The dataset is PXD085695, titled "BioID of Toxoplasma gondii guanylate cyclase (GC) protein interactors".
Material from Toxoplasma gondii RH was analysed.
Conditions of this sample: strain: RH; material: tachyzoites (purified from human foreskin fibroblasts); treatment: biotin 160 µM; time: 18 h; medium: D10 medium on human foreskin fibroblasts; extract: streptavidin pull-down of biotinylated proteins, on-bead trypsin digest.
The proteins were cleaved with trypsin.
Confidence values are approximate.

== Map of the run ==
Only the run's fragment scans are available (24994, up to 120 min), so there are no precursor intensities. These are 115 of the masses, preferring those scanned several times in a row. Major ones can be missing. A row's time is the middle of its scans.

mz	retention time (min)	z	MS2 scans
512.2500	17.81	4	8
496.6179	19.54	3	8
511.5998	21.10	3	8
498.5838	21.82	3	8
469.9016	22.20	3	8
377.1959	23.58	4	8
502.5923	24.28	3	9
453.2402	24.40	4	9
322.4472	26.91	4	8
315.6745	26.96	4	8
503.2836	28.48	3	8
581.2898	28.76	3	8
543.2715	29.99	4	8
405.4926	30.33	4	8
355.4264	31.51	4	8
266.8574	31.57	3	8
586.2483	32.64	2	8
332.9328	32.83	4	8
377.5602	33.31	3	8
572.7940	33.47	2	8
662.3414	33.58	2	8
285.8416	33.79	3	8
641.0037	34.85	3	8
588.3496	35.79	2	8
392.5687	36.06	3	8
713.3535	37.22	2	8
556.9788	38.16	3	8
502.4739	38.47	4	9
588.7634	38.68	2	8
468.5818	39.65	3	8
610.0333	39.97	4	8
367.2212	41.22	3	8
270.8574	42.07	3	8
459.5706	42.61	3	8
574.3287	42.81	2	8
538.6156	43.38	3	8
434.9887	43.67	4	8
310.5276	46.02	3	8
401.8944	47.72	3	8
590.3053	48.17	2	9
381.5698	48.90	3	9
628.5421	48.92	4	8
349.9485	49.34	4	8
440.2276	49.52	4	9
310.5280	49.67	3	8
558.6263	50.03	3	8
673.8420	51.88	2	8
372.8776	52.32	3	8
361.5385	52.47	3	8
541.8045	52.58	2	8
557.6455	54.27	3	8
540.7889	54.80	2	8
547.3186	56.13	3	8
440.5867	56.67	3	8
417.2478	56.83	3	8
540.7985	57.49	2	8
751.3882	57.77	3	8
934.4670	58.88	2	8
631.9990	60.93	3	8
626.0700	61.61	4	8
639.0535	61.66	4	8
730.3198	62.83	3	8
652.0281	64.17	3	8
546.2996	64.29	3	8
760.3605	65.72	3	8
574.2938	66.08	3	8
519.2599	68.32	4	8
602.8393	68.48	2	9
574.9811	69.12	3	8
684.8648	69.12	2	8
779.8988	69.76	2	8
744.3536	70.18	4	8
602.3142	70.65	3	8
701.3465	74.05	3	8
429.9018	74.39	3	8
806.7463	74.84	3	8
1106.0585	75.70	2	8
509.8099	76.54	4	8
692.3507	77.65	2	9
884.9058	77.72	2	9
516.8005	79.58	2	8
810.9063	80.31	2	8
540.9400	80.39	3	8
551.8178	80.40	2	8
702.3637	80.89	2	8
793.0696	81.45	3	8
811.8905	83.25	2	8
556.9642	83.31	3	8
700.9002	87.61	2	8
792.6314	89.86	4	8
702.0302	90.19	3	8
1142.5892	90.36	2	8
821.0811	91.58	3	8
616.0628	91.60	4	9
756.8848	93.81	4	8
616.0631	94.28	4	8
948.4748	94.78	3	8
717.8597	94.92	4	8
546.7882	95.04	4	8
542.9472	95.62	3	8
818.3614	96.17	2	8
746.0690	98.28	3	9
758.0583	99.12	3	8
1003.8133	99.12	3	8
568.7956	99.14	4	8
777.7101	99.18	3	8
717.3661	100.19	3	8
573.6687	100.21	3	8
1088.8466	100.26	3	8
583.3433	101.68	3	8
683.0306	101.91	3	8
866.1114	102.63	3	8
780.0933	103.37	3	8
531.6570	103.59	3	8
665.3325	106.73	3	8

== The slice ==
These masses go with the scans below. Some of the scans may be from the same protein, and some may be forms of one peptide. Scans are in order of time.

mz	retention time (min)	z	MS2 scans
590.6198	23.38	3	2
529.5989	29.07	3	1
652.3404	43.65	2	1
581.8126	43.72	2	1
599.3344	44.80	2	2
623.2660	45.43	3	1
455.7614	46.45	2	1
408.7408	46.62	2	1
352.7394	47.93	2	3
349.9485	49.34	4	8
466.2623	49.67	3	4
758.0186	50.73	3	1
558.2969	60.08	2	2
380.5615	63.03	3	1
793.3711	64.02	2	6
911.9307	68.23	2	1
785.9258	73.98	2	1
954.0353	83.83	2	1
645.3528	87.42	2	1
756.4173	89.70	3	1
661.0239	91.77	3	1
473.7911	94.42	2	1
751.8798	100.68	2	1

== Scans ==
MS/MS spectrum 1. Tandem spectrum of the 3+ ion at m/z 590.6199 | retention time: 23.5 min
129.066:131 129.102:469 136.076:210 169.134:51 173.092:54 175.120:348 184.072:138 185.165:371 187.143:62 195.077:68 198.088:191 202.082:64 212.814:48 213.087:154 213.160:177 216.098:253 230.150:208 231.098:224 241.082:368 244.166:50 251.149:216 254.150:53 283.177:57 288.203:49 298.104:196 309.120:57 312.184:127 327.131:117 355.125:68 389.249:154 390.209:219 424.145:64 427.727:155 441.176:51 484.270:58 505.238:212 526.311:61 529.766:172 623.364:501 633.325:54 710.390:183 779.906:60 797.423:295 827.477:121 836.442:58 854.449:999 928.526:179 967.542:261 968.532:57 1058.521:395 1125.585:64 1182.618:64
Suggested sequence: EEGGSQGGTLGSSPHTIR 99%
Peaks accounted for:
175.120 → y1
184.072 → internal GGS-H2O
198.088 → internal SQ-H2O
202.082 → internal GGS
216.098 → internal SQ
231.098 → a2
241.082 → b2-H2O
288.203 → y2
298.104 → b3-H2O
312.184 → y5²⁺
355.125 → b4-H2O
389.249 → y3
390.209 → y7-H2O²⁺
427.727 → y8²⁺
484.270 → y9²⁺
526.311 → y4
623.364 → y5
710.390 → y6
797.423 → y7
836.442 → y8-H2O
854.449 → y8
967.542 → y9
1125.585 → y11
1182.618 → y12

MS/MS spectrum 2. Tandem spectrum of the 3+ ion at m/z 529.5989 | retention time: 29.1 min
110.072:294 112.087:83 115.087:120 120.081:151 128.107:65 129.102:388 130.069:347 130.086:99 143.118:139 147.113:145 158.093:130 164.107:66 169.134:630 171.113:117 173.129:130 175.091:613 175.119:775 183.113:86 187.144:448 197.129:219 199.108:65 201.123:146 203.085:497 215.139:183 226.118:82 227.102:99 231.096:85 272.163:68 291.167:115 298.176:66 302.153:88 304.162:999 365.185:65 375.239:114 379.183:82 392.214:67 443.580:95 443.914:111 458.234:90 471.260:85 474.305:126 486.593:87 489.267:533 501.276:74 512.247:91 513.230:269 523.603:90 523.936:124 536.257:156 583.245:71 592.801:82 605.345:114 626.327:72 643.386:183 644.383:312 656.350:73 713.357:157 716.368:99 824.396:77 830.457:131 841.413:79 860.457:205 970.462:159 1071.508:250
Suggested sequence: MAVTLTEQSHPTSGK 99%
Peaks accounted for:
110.072 → imm. H
129.102 → y1-H2O
130.086 → y1-NH3
147.113 → y1
175.091 → a2
203.085 → b2
272.163 → internal AVT
291.167 → y3
302.153 → b3
392.214 → y4
471.260 → y5-H2O
489.267 → y5
536.257 → y10²⁺
592.801 → y11²⁺
626.327 → y6
713.357 → y7
824.396 → y8-NH3
841.413 → y8
970.462 → y9
1071.508 → y10
Further peaks fit a co-eluting peptide: EEGRREPQMVSLR/3 at m/z 529.61, with y1 175.119, y3 375.239, y4 474.305, y5 605.345, y7 830.457

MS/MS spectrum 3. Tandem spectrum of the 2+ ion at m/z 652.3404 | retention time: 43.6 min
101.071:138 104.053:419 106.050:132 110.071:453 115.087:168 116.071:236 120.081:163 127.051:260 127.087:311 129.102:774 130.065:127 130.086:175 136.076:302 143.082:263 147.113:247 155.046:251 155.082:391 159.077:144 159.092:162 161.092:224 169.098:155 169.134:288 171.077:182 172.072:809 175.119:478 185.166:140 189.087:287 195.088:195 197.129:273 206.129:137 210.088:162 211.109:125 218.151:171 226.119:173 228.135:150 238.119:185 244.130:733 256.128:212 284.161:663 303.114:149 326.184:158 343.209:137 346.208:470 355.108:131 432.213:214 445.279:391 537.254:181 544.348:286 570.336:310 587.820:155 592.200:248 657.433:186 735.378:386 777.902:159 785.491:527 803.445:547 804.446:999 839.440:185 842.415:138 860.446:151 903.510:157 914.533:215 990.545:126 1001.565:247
Suggested sequence: GNMSEGAIVVGAAK 99%
Peaks accounted for:
104.053 → imm. M
129.102 → y1-H2O
130.086 → y1-NH3
147.113 → y1
155.046 → b2-NH3
172.072 → b2
218.151 → y2
228.135 → internal VGA
303.114 → b3
346.208 → y4
445.279 → y5
544.348 → y6
657.433 → y7
785.491 → y9
914.533 → y10
1001.565 → y11

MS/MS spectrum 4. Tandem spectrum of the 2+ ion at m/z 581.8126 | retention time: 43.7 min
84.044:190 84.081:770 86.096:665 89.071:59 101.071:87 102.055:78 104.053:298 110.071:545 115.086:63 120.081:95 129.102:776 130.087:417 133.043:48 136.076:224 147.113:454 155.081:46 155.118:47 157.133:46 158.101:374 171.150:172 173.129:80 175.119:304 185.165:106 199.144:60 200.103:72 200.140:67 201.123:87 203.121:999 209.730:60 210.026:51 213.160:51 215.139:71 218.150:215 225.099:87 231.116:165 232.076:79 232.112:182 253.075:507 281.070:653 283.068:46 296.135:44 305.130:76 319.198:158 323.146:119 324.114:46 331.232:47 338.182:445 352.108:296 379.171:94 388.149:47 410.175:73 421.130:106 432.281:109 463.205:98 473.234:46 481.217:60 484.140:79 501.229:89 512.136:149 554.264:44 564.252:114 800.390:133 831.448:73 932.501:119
Suggested sequence: MVTGDNIITAK 99%
Peaks accounted for:
84.081 → imm. K-NH3
86.096 → imm. L/I
104.053 → imm. M
129.102 → y1-H2O
130.087 → y1-NH3
147.113 → y1
200.140 → y2-H2O
201.123 → y2-NH3
203.121 → a2
218.150 → y2
231.116 → b2
319.198 → y3
388.149 → internal TGDN
432.281 → y4
932.501 → y9

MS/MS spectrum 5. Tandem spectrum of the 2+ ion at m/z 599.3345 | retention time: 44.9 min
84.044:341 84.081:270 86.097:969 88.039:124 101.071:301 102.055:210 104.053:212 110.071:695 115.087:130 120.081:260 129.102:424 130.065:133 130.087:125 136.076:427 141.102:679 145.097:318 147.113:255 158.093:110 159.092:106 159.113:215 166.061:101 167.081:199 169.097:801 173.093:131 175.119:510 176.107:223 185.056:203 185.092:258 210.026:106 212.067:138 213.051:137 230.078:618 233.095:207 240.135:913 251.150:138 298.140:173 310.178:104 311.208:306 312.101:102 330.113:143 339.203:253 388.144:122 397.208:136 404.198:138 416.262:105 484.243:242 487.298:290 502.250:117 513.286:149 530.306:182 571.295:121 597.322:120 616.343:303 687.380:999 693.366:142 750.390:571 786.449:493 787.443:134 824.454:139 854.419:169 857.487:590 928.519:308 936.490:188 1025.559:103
Suggested sequence: TAPAAVAEAAVAR 99%
Peaks accounted for:
84.044 → imm. E-H2O
102.055 → imm. E
145.097 → a2
158.093 → y1-NH3
173.093 → b2
175.119 → y1
240.135 → internal APA
339.203 → internal PAAV
416.262 → y4
487.298 → y5
513.286 → y11²⁺
616.343 → y6
687.380 → y7
786.449 → y8
857.487 → y9
928.519 → y10

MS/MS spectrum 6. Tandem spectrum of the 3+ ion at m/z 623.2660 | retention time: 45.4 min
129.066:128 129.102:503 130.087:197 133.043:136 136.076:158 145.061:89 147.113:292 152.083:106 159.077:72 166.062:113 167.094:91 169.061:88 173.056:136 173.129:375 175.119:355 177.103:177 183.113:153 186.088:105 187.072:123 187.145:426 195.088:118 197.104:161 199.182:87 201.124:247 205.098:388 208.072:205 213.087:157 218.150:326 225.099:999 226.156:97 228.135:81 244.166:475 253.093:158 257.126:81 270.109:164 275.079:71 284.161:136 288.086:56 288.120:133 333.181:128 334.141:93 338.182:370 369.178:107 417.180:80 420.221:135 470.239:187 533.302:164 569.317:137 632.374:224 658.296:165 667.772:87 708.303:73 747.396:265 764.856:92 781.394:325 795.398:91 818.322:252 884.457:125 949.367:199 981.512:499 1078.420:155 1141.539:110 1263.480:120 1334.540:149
Suggested sequence: FGETVAGQEMC[Carbamidomethyl]GMHDAK 99%
Peaks accounted for:
129.102 → y1-H2O
130.087 → y1-NH3
133.043 → imm. C(cam)
147.113 → y1
167.094 → y3²⁺
177.103 → a2
201.124 → y2-NH3
205.098 → b2
218.150 → y2
228.135 → internal VAG
257.126 → internal AGQ
270.109 → internal GET-H2O
288.120 → internal GET
333.181 → y3
334.141 → b3
417.180 → b4-H2O
470.239 → y4
658.296 → y6
667.772 → y12²⁺
708.303 → y13-H2O²⁺
818.322 → y7
949.367 → y8
1078.420 → y9
1263.480 → y11
1334.540 → y12

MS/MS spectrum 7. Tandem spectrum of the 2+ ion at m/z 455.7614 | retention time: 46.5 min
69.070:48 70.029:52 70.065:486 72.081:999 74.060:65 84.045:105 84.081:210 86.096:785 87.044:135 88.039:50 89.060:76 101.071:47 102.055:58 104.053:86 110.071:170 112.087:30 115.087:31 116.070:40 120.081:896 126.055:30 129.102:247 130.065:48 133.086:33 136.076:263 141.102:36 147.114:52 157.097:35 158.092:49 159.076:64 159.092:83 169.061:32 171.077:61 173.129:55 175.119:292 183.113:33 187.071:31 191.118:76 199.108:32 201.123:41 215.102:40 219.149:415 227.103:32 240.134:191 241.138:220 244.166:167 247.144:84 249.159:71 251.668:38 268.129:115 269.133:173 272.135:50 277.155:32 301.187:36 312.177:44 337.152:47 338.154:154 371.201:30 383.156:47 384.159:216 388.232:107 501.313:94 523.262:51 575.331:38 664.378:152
Suggested sequence: FVYIVNR 95%
Peaks accounted for:
72.081 → imm. V
86.096 → imm. L/I
112.087 → imm. R-NH3
120.081 → imm. F
136.076 → imm. Y
158.092 → y1-NH3
175.119 → y1
219.149 → a2
247.144 → b2
249.159 → internal YI-CO
272.135 → y2-NH3
277.155 → internal YI
371.201 → y3-NH3
388.232 → y3
501.313 → y4
664.378 → y5

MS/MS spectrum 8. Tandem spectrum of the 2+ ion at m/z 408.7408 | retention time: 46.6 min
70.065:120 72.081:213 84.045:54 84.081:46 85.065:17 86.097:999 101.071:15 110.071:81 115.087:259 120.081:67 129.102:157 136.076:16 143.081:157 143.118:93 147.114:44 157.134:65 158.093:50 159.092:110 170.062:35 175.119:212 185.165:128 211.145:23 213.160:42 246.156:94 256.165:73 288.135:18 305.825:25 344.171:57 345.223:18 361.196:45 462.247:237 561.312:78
Suggested sequence: AALVTWR 98%
Peaks accounted for:
72.081 → imm. V
86.097 → imm. L/I
115.087 → a2
143.081 → b2
158.093 → y1-NH3
159.092 → imm. W
175.119 → y1
185.165 → internal LV-CO
213.160 → internal LV
256.165 → b3
288.135 → internal TW
344.171 → y2-NH3
361.196 → y2
462.247 → y3
561.312 → y4

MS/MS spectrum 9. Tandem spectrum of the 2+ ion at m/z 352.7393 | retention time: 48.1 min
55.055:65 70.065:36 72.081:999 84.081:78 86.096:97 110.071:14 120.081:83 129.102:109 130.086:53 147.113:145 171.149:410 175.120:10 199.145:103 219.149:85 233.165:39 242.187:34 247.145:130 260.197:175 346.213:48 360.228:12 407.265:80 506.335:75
Suggested sequence: unidentified

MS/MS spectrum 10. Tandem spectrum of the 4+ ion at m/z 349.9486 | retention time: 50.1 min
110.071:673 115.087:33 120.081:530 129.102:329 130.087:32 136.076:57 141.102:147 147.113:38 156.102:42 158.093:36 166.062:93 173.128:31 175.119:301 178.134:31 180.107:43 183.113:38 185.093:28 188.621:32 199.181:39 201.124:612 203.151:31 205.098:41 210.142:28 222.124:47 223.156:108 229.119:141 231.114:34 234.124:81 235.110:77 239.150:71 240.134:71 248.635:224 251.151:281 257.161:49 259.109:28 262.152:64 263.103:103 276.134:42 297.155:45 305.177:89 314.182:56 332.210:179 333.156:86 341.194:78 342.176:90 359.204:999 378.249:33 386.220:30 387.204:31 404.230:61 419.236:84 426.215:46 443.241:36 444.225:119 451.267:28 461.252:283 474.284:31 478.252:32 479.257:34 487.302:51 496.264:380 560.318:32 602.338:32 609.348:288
Suggested sequence: KQFGVDILHPSR 99%
Peaks accounted for:
110.071 → imm. H
120.081 → b2-H2O²⁺
158.093 → y1-NH3
175.119 → y1
180.107 → y3²⁺
185.093 → internal PS
201.124 → internal DI-CO
205.098 → internal FG
222.124 → b4-H2O²⁺
223.156 → internal LH-CO
229.119 → internal DI
239.150 → b2-H2O
240.134 → b2-NH3
248.635 → y4²⁺
251.151 → internal LH
257.161 → b2
262.152 → y2
276.134 → internal QF
305.177 → y5²⁺
333.156 → internal QFG
341.194 → y3-H2O
342.176 → y3-NH3
359.204 → y3
386.220 → b3-H2O
387.204 → b3-NH3
404.230 → b3
419.236 → y7²⁺
443.241 → b4-H2O
444.225 → b4-NH3
451.267 → b8²⁺
461.252 → b4
478.252 → y4-H2O
496.264 → y4
560.318 → b5
609.348 → y5

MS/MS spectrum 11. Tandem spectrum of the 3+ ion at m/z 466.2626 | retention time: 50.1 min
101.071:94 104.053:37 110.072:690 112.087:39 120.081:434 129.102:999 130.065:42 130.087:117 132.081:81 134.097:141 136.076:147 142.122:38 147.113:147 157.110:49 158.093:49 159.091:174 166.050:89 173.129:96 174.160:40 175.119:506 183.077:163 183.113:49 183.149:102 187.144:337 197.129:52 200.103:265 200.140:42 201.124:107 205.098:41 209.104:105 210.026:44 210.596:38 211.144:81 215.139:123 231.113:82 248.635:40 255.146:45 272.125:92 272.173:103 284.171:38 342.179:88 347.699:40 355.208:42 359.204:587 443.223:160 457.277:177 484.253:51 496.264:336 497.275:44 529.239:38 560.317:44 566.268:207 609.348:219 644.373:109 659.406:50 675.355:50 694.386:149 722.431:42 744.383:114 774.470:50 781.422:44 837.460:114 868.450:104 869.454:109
Same neutral mass as scan 10, at another charge and at about the same time. Recurring here: scan 10's b5, y1, y3, y4, y4²⁺ and y5.
Suggested sequence: KQFGVDILHPSR 99%
Peaks accounted for:
101.071 → imm. Q
110.072 → imm. H
112.087 → imm. R-NH3
120.081 → b2-H2O²⁺
157.110 → y1-H2O
158.093 → y1-NH3
175.119 → y1
248.635 → y4²⁺
272.125 → internal GVD
342.179 → y3-NH3
359.204 → y3
496.264 → y4
497.275 → y9²⁺
560.317 → b5
609.348 → y5
675.355 → b6
722.431 → y6
837.460 → y7

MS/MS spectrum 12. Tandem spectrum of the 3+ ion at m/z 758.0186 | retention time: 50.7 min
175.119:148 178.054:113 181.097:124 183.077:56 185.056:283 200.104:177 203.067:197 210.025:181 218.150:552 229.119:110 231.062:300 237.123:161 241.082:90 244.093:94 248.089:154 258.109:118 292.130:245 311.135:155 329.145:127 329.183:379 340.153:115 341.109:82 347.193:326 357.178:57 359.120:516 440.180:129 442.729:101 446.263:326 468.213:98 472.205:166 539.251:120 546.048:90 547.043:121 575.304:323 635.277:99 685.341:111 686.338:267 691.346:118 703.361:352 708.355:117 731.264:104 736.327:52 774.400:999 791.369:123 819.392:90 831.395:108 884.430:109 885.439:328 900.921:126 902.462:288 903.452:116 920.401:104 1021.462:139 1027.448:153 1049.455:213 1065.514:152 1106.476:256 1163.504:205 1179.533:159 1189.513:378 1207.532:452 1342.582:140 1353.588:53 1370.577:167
Suggested sequence: DDQLYREEGTYQAQEVEAK 99%
Peaks accounted for:
200.104 → internal QA
203.067 → a2
218.150 → y2
229.119 → internal EV
231.062 → b2
244.093 → internal DQ
258.109 → internal QE
292.130 → internal YQ
311.135 → internal AQE-H2O
329.145 → internal AQE
329.183 → y3-H2O
341.109 → b3-H2O
347.193 → y3
357.178 → internal DQL
359.120 → b3
442.729 → y8-H2O²⁺
446.263 → y4
472.205 → b4
575.304 → y5
635.277 → b5
686.338 → y6-NH3
703.361 → y6
774.400 → y7
791.369 → b6
819.392 → y14²⁺
885.439 → y8-NH3
900.921 → y15²⁺
902.462 → y8
920.401 → b7
1021.462 → a8
1049.455 → b8
1065.514 → y9
1106.476 → b9
1179.533 → a10
1189.513 → b10-H2O
1207.532 → b10
1370.577 → b11

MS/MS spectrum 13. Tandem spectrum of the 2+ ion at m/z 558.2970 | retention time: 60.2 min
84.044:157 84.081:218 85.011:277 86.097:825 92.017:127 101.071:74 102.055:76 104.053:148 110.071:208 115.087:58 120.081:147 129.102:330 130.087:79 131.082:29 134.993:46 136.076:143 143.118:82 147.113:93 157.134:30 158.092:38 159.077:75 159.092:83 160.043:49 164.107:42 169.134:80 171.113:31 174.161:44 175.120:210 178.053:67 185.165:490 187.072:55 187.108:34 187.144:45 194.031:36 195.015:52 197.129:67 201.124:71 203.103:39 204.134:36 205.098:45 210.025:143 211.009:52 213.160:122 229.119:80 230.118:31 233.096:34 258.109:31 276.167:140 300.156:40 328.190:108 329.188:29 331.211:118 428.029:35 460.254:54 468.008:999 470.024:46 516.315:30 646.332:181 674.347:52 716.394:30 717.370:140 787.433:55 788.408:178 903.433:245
Suggested sequence: VLDAAWEGVR 99%
Peaks accounted for:
84.044 → imm. E-H2O
86.097 → imm. L/I
102.055 → imm. E
158.092 → y1-NH3
159.092 → imm. W
175.120 → y1
185.165 → a2
213.160 → b2
258.109 → internal DAA
300.156 → internal LDA
328.190 → b3
331.211 → y3
460.254 → y4
646.332 → y5
717.370 → y6
788.408 → y7
903.433 → y8

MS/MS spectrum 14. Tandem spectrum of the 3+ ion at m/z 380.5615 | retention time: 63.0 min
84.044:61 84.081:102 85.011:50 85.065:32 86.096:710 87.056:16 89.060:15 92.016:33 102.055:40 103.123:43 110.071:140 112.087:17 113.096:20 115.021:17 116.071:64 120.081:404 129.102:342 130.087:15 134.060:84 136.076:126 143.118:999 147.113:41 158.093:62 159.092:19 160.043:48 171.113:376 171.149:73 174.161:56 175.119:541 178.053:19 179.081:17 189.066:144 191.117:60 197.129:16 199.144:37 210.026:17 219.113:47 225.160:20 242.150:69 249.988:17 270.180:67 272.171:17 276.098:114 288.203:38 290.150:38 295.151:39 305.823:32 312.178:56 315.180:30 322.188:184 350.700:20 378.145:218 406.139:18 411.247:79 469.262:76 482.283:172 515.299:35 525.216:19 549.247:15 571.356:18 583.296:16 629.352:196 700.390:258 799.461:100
Suggested sequence: GLAVVAFAVHR 99%
Peaks accounted for:
86.096 → imm. L/I
110.071 → imm. H
112.087 → imm. R-NH3
120.081 → imm. F
143.118 → a2
158.093 → y1-NH3
171.113 → b2
171.149 → internal VV-CO
175.119 → y1
191.117 → internal AF-CO
199.144 → internal VV
219.113 → internal AF
242.150 → b3
270.180 → internal AVV
290.150 → internal AFA
295.151 → y2-NH3
312.178 → y2
315.180 → y5²⁺
350.700 → y6²⁺
411.247 → y3
482.283 → y4
629.352 → y5
700.390 → y6
799.461 → y7

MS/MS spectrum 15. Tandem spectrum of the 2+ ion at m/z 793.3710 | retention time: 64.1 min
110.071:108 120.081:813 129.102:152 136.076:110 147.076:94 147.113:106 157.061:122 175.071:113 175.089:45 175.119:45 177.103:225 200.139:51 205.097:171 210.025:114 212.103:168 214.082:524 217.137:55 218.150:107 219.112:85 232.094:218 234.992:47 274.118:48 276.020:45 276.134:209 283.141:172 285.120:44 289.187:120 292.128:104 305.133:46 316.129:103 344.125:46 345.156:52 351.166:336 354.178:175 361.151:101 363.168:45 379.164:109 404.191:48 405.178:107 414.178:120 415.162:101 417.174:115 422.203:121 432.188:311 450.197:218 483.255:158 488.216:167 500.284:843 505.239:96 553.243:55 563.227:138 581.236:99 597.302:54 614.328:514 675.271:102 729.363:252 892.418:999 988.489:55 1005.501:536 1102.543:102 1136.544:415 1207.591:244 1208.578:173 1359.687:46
Suggested sequence: SSGFAMIYDNPNAAK 99%
Peaks accounted for:
120.081 → imm. F
129.102 → y1-H2O
136.076 → imm. Y
147.076 → a2
147.113 → y1
157.061 → b2-H2O
175.071 → b2
177.103 → internal GF-CO
200.139 → y2-H2O
205.097 → internal GF
212.103 → internal NP
214.082 → b3-H2O
218.150 → y2
219.112 → internal FA
232.094 → b3
274.118 → internal SGF-H2O
276.134 → internal GFA
283.141 → internal PNA
289.187 → y3
292.128 → internal SGF
351.166 → a4
354.178 → internal PNAA
361.151 → b4-H2O
363.168 → internal SGFA
379.164 → b4
422.203 → a5
432.188 → b5-H2O
450.197 → b5
483.255 → y5-NH3
500.284 → y5
553.243 → a6
563.227 → b6-H2O
581.236 → b6
597.302 → y6-NH3
614.328 → y6
729.363 → y7
892.418 → y8
988.489 → y9-NH3
1005.501 → y9
1136.544 → y10
1207.591 → y11

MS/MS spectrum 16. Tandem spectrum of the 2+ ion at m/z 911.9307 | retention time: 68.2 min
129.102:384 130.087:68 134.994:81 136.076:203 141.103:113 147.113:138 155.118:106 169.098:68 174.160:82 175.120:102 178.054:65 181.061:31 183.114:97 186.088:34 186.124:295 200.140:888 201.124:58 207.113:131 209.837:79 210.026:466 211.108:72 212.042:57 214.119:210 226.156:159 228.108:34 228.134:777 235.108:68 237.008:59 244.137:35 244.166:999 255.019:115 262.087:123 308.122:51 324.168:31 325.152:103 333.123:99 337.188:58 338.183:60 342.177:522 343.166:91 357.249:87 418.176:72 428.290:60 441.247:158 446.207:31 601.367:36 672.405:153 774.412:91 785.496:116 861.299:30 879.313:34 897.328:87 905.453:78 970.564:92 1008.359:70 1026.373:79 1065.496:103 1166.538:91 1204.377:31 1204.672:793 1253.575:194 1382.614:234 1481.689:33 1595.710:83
Suggested sequence: NINVESTC[Carbamidomethyl]MSMQAIPK 99%
Peaks accounted for:
129.102 → y1-H2O
130.087 → y1-NH3
147.113 → y1
186.124 → internal NV-CO
200.140 → a2
211.108 → b2-NH3
214.119 → internal NV
226.156 → y2-H2O
228.134 → b2
244.166 → y2
262.087 → internal TC[Carbamidomethyl]
324.168 → b3-H2O
325.152 → b3-NH3
342.177 → b3
357.249 → y3
418.176 → internal SMQA
428.290 → y4
441.247 → b4
774.412 → y7
905.453 → y8
1065.496 → y9
1166.538 → y10
1253.575 → y11
1382.614 → y12
1481.689 → y13
1595.710 → y14

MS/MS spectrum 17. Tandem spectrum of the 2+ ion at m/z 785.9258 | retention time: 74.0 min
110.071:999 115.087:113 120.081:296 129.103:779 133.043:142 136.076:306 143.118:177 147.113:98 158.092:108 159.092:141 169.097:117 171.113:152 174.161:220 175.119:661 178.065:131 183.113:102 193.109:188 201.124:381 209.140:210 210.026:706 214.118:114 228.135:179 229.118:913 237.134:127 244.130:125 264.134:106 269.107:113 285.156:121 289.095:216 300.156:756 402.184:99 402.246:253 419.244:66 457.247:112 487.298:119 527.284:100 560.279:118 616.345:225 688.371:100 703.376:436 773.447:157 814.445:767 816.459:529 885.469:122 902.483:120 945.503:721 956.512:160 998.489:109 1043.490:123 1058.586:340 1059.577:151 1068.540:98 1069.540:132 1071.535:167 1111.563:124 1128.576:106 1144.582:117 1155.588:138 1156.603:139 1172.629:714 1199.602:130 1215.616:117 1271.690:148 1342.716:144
Suggested sequence: VEAVNLELSEQALR 99%
Peaks accounted for:
158.092 → y1-NH3
175.119 → y1
201.124 → a2
229.118 → b2
285.156 → internal AVN
300.156 → b3
487.298 → y4
616.345 → y5
703.376 → y6
816.459 → y7
945.503 → y8
1058.586 → y9
1172.629 → y10
1271.690 → y11

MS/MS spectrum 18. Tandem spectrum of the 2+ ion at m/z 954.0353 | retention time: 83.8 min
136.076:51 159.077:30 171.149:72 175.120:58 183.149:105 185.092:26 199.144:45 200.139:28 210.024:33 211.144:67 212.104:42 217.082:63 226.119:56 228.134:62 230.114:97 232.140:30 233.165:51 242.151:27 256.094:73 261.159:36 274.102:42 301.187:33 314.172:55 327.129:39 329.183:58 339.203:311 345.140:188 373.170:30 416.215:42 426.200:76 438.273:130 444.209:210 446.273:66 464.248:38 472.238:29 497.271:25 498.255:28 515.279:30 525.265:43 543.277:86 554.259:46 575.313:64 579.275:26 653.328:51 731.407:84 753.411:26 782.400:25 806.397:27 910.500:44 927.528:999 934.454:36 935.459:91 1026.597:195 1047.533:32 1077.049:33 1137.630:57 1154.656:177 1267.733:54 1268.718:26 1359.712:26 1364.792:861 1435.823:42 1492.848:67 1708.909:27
Suggested sequence: VVDTGAPIQVPVGVETLGR 99%
Peaks accounted for:
159.077 → internal TG
171.149 → a2
175.120 → y1
183.149 → internal PI-CO
199.144 → b2
200.139 → internal QV-CO
211.144 → internal PI
212.104 → internal TGA-H2O
217.082 → internal DT
226.119 → internal GAP
228.134 → internal QV
230.114 → internal TGA
232.140 → y2
242.151 → internal IQ
256.094 → internal DTG-H2O
274.102 → internal DTG
314.172 → b3
339.203 → internal PIQ
345.140 → internal DTGA
373.170 → internal VDTG
438.273 → internal PIQV
446.273 → y4
472.238 → b5
515.279 → a6
525.265 → b6-H2O
543.277 → b6
575.313 → y5
731.407 → y7
753.411 → b8
910.500 → y9-NH3
927.528 → y9
1026.597 → y10
1137.630 → y11-NH3
1154.656 → y11
1267.733 → y12
1364.792 → y13
1435.823 → y14
1492.848 → y15
1708.909 → y17

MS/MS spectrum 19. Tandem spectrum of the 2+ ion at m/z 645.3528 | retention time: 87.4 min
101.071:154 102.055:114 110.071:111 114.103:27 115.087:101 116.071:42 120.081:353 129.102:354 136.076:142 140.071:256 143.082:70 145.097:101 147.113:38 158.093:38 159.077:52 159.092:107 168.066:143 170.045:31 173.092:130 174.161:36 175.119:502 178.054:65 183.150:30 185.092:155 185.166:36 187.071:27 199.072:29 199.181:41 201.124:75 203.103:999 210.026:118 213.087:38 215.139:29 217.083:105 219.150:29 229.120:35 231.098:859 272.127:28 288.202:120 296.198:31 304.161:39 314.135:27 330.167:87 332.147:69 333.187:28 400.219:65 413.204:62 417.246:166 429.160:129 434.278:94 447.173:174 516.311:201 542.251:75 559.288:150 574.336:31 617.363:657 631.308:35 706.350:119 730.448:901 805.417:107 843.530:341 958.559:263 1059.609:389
Suggested sequence: TETDILTVLER 99%
Peaks accounted for:
102.055 → imm. E
158.093 → y1-NH3
175.119 → y1
199.072 → internal TD-H2O
201.124 → internal TV
203.103 → a2
213.087 → b2-H2O
215.139 → internal LT
217.083 → internal TD
229.120 → internal DI
231.098 → b2
304.161 → y2
314.135 → b3-H2O
330.167 → internal TDI
332.147 → b3
400.219 → y3-NH3
417.246 → y3
429.160 → b4-H2O
447.173 → b4
516.311 → y4
542.251 → b5-H2O
617.363 → y5
730.448 → y6
843.530 → y7
958.559 → y8
1059.609 → y9

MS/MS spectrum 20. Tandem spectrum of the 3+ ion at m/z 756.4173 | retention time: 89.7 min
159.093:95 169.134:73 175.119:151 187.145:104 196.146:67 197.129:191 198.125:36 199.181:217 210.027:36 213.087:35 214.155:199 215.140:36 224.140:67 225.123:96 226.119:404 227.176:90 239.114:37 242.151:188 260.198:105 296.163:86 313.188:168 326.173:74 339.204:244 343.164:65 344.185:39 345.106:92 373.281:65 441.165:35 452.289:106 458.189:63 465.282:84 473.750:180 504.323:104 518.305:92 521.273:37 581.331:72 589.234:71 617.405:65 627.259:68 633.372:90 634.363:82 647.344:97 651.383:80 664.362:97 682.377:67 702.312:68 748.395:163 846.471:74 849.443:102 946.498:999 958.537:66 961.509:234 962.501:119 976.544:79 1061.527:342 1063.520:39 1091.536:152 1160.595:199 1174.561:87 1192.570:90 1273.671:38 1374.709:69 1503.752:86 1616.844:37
Suggested sequence: QLAPQLIETLVDPTTENTKR 99%
Peaks accounted for:
175.119 → y1
187.145 → internal TL-CO
197.129 → internal TL-H2O
198.125 → internal PQ-CO
199.181 → internal LI-CO
213.087 → internal DP
214.155 → a2
215.140 → internal TL
224.140 → b2-H2O
225.123 → b2-NH3
226.119 → internal PQ
227.176 → internal LI
242.151 → b2
296.163 → b3-NH3
313.188 → b3
326.173 → internal IET-H2O
339.204 → internal PQL
344.185 → internal IET
452.289 → internal PQLI
473.750 → y8²⁺
518.305 → y4
521.273 → b5-NH3
581.331 → internal PQLIE
633.372 → b6-H2O
634.363 → b6-NH3
647.344 → y5
651.383 → b6
682.377 → internal PQLIET
748.395 → y6
849.443 → y7
946.498 → y8
976.544 → b9-H2O
1061.527 → y9
1160.595 → y10
1273.671 → y11
1374.709 → y12
1503.752 → y13
1616.844 → y14

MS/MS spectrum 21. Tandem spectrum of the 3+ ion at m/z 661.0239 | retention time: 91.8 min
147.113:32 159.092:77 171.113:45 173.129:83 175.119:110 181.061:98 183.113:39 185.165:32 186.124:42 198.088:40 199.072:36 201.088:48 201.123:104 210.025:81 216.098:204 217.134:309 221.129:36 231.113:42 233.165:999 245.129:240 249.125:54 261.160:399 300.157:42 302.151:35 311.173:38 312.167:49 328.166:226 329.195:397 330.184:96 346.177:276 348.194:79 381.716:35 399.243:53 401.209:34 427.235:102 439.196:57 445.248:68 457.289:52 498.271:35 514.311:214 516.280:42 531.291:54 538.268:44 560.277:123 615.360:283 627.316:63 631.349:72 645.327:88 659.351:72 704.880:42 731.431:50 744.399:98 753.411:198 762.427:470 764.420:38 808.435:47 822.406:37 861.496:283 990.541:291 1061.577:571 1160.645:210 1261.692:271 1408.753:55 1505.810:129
Suggested sequence: FLSQPFTVAEVFTGKPGR 99%
Peaks accounted for:
171.113 → internal VA
173.129 → internal LS-CO
175.119 → y1
183.113 → internal LS-H2O
186.124 → internal GK
198.088 → internal SQ-H2O
201.088 → internal AE
201.123 → internal LS
216.098 → internal SQ
217.134 → internal PF-CO
221.129 → internal FT-CO
231.113 → internal FT-H2O
233.165 → a2
245.129 → internal PF
249.125 → internal FT
261.160 → b2
300.157 → internal VAE
312.167 → y3-NH3
328.166 → internal PFT-H2O
329.195 → y3
330.184 → b3-H2O
346.177 → internal PFT
348.194 → b3
381.716 → y7²⁺
445.248 → internal PFTV
457.289 → y4
514.311 → y5
516.280 → internal PFTVA
531.291 → y10²⁺
615.360 → y6
631.349 → y12²⁺
645.327 → internal PFTVAE
704.880 → y13²⁺
744.399 → y14-H2O²⁺
753.411 → y14²⁺
762.427 → y7
808.435 → y15-H2O²⁺
861.496 → y8
990.541 → y9
1061.577 → y10
1160.645 → y11
1261.692 → y12
1408.753 → y13
1505.810 → y14

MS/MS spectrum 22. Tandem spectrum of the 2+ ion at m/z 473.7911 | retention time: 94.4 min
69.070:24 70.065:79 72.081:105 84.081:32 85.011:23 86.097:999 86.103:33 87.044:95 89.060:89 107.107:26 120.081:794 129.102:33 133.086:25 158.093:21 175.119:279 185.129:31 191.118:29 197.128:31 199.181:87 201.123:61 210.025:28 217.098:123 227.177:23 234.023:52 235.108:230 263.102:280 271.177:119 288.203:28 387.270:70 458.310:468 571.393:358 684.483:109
Suggested sequence: FDIIAVLR 99%
Peaks accounted for:
72.081 → imm. V
86.097 → imm. L/I
120.081 → imm. F
158.093 → y1-NH3
175.119 → y1
185.129 → internal IA
199.181 → internal II-CO
227.177 → internal II
235.108 → a2
263.102 → b2
271.177 → y2-NH3
288.203 → y2
387.270 → y3
458.310 → y4
571.393 → y5
684.483 → y6

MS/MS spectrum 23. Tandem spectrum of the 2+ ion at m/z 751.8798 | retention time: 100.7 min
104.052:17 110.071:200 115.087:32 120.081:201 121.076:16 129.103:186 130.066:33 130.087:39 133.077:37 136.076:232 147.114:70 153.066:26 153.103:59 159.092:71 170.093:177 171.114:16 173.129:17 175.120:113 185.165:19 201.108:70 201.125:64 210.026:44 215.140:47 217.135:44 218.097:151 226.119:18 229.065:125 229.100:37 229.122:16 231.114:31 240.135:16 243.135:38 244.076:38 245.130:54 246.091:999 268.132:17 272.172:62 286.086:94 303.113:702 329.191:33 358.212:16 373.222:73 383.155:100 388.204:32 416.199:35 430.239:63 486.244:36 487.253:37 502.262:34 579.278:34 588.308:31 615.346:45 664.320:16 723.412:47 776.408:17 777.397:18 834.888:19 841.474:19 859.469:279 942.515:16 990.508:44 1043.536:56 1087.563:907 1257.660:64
Suggested sequence: NMGLPMPFLETPR 99%
Peaks accounted for:
104.052 → imm. M
120.081 → imm. F
171.114 → internal GL
175.120 → y1
201.108 → internal PM-CO
215.140 → internal LE-CO
217.135 → internal PF-CO
218.097 → a2
229.065 → b2-NH3
229.100 → internal PM
243.135 → internal LE
245.130 → internal PF
246.091 → b2
272.172 → y2
286.086 → b3-NH3
303.113 → b3
358.212 → internal PFL
373.222 → y3
388.204 → a4
416.199 → b4
430.239 → y7²⁺
487.253 → internal PFLE
502.262 → y4
588.308 → internal PFLET
615.346 → y5
859.469 → y7
990.508 → y8
1087.563 → y9
1257.660 → y11

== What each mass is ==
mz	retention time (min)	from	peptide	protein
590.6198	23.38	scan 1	EEGGSQGGTLGSSPHTIR	DNA replication licensing factor MCM2 (A0A125YWU4)
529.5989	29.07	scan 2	MAVTLTEQSHPTSGK	ATP4
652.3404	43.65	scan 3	GNMSEGAIVVGAAK	ATP4
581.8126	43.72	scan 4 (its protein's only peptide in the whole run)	MVTGDNIITAK	P-type Cu(+) transporter (B6K8Q8) (rests on one peptide)
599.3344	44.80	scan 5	TAPAAVAEAAVAR	Putative GCN1 (A0A0F7UX84)
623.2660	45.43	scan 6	FGETVAGQEMC[Carbamidomethyl]GMHDAK	ATP4
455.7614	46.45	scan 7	FVYIVNR	Putative splicing factor 3b, subunit 3 (B9PGZ9)
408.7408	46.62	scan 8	AALVTWR	KH domain-containing protein (A0A0F7UP64)
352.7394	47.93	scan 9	not assigned	-
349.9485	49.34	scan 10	KQFGVDILHPSR	40S ribosomal protein S24 (A0A125YKH1)
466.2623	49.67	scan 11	KQFGVDILHPSR	40S ribosomal protein S24 (A0A125YKH1)
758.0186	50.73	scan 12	DDQLYREEGTYQAQEVEAK	Putative GCN1 (A0A0F7UX84)
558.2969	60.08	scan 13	VLDAAWEGVR	Putative GCN1 (A0A0F7UX84)
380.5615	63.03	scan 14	GLAVVAFAVHR	Putative splicing factor 3b, subunit 3 (B9PGZ9)
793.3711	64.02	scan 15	SSGFAMIYDNPNAAK	40S ribosomal protein S24 (A0A125YKH1)
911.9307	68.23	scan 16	NINVESTC[Carbamidomethyl]MSMQAIPK	Putative splicing factor 3b, subunit 3 (B9PGZ9)
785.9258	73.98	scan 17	VEAVNLELSEQALR	ATP4
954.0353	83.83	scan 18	VVDTGAPIQVPVGVETLGR	ATP synthase subunit beta (A0A0F7UVN4)
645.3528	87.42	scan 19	TETDILTVLER	Putative GCN1 (A0A0F7UX84)
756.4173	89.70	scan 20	QLAPQLIETLVDPTTENTKR	Putative GCN1 (A0A0F7UX84)
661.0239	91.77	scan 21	FLSQPFTVAEVFTGKPGR	ATP synthase subunit beta (A0A0F7UVN4)
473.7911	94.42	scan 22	FDIIAVLR	DNA replication licensing factor MCM2 (A0A125YWU4)
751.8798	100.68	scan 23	NMGLPMPFLETPR	KH domain-containing protein (A0A0F7UP64)

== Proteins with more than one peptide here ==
- Scans 1 and 22: 2 peptides of DNA replication licensing factor MCM2 (BN1205_030920, A0A125YWU4). These scans cover residues 610-627 and 770-777 of its 1049 residues.
- Scans 2, 3, 6 and 17: 4 peptides of P-type sodium-transporting ATPase4 (ATP4, B9QMJ0). These scans cover residues 163-177, 635-648, 651-667 and 756-769 of its 1338 residues.
- Scans 5, 12, 13, 19 and 20: 5 peptides of Putative GCN1 (BN1205_024090, A0A0F7UX84). These scans cover residues 157-169, 226-236, 1165-1183, 2135-2154 and 3141-3150 of its 3416 residues.
- Scans 7, 14 and 16: 3 peptides of Putative splicing factor 3b, subunit 3 (BN1205_024620, B9PGZ9). These scans cover residues 140-146, 282-292 and 579-594 of its 1233 residues.
- Scans 8 and 23: 2 peptides of KH domain-containing protein (BN1205_039260, A0A0F7UP64). These scans cover residues 646-652 and 767-779 of its 1480 residues.
- Scans 10, 11 and 15: 2 peptides of 40S ribosomal protein S24 (TGVEG_215460, A0A125YKH1). These scans cover residues 155-166 and 204-218 of its 267 residues.
- Scans 18 and 21: 2 peptides of ATP synthase subunit beta (BN1205_072870, A0A0F7UVN4). These scans cover residues 146-164 and 492-509 of its 560 residues.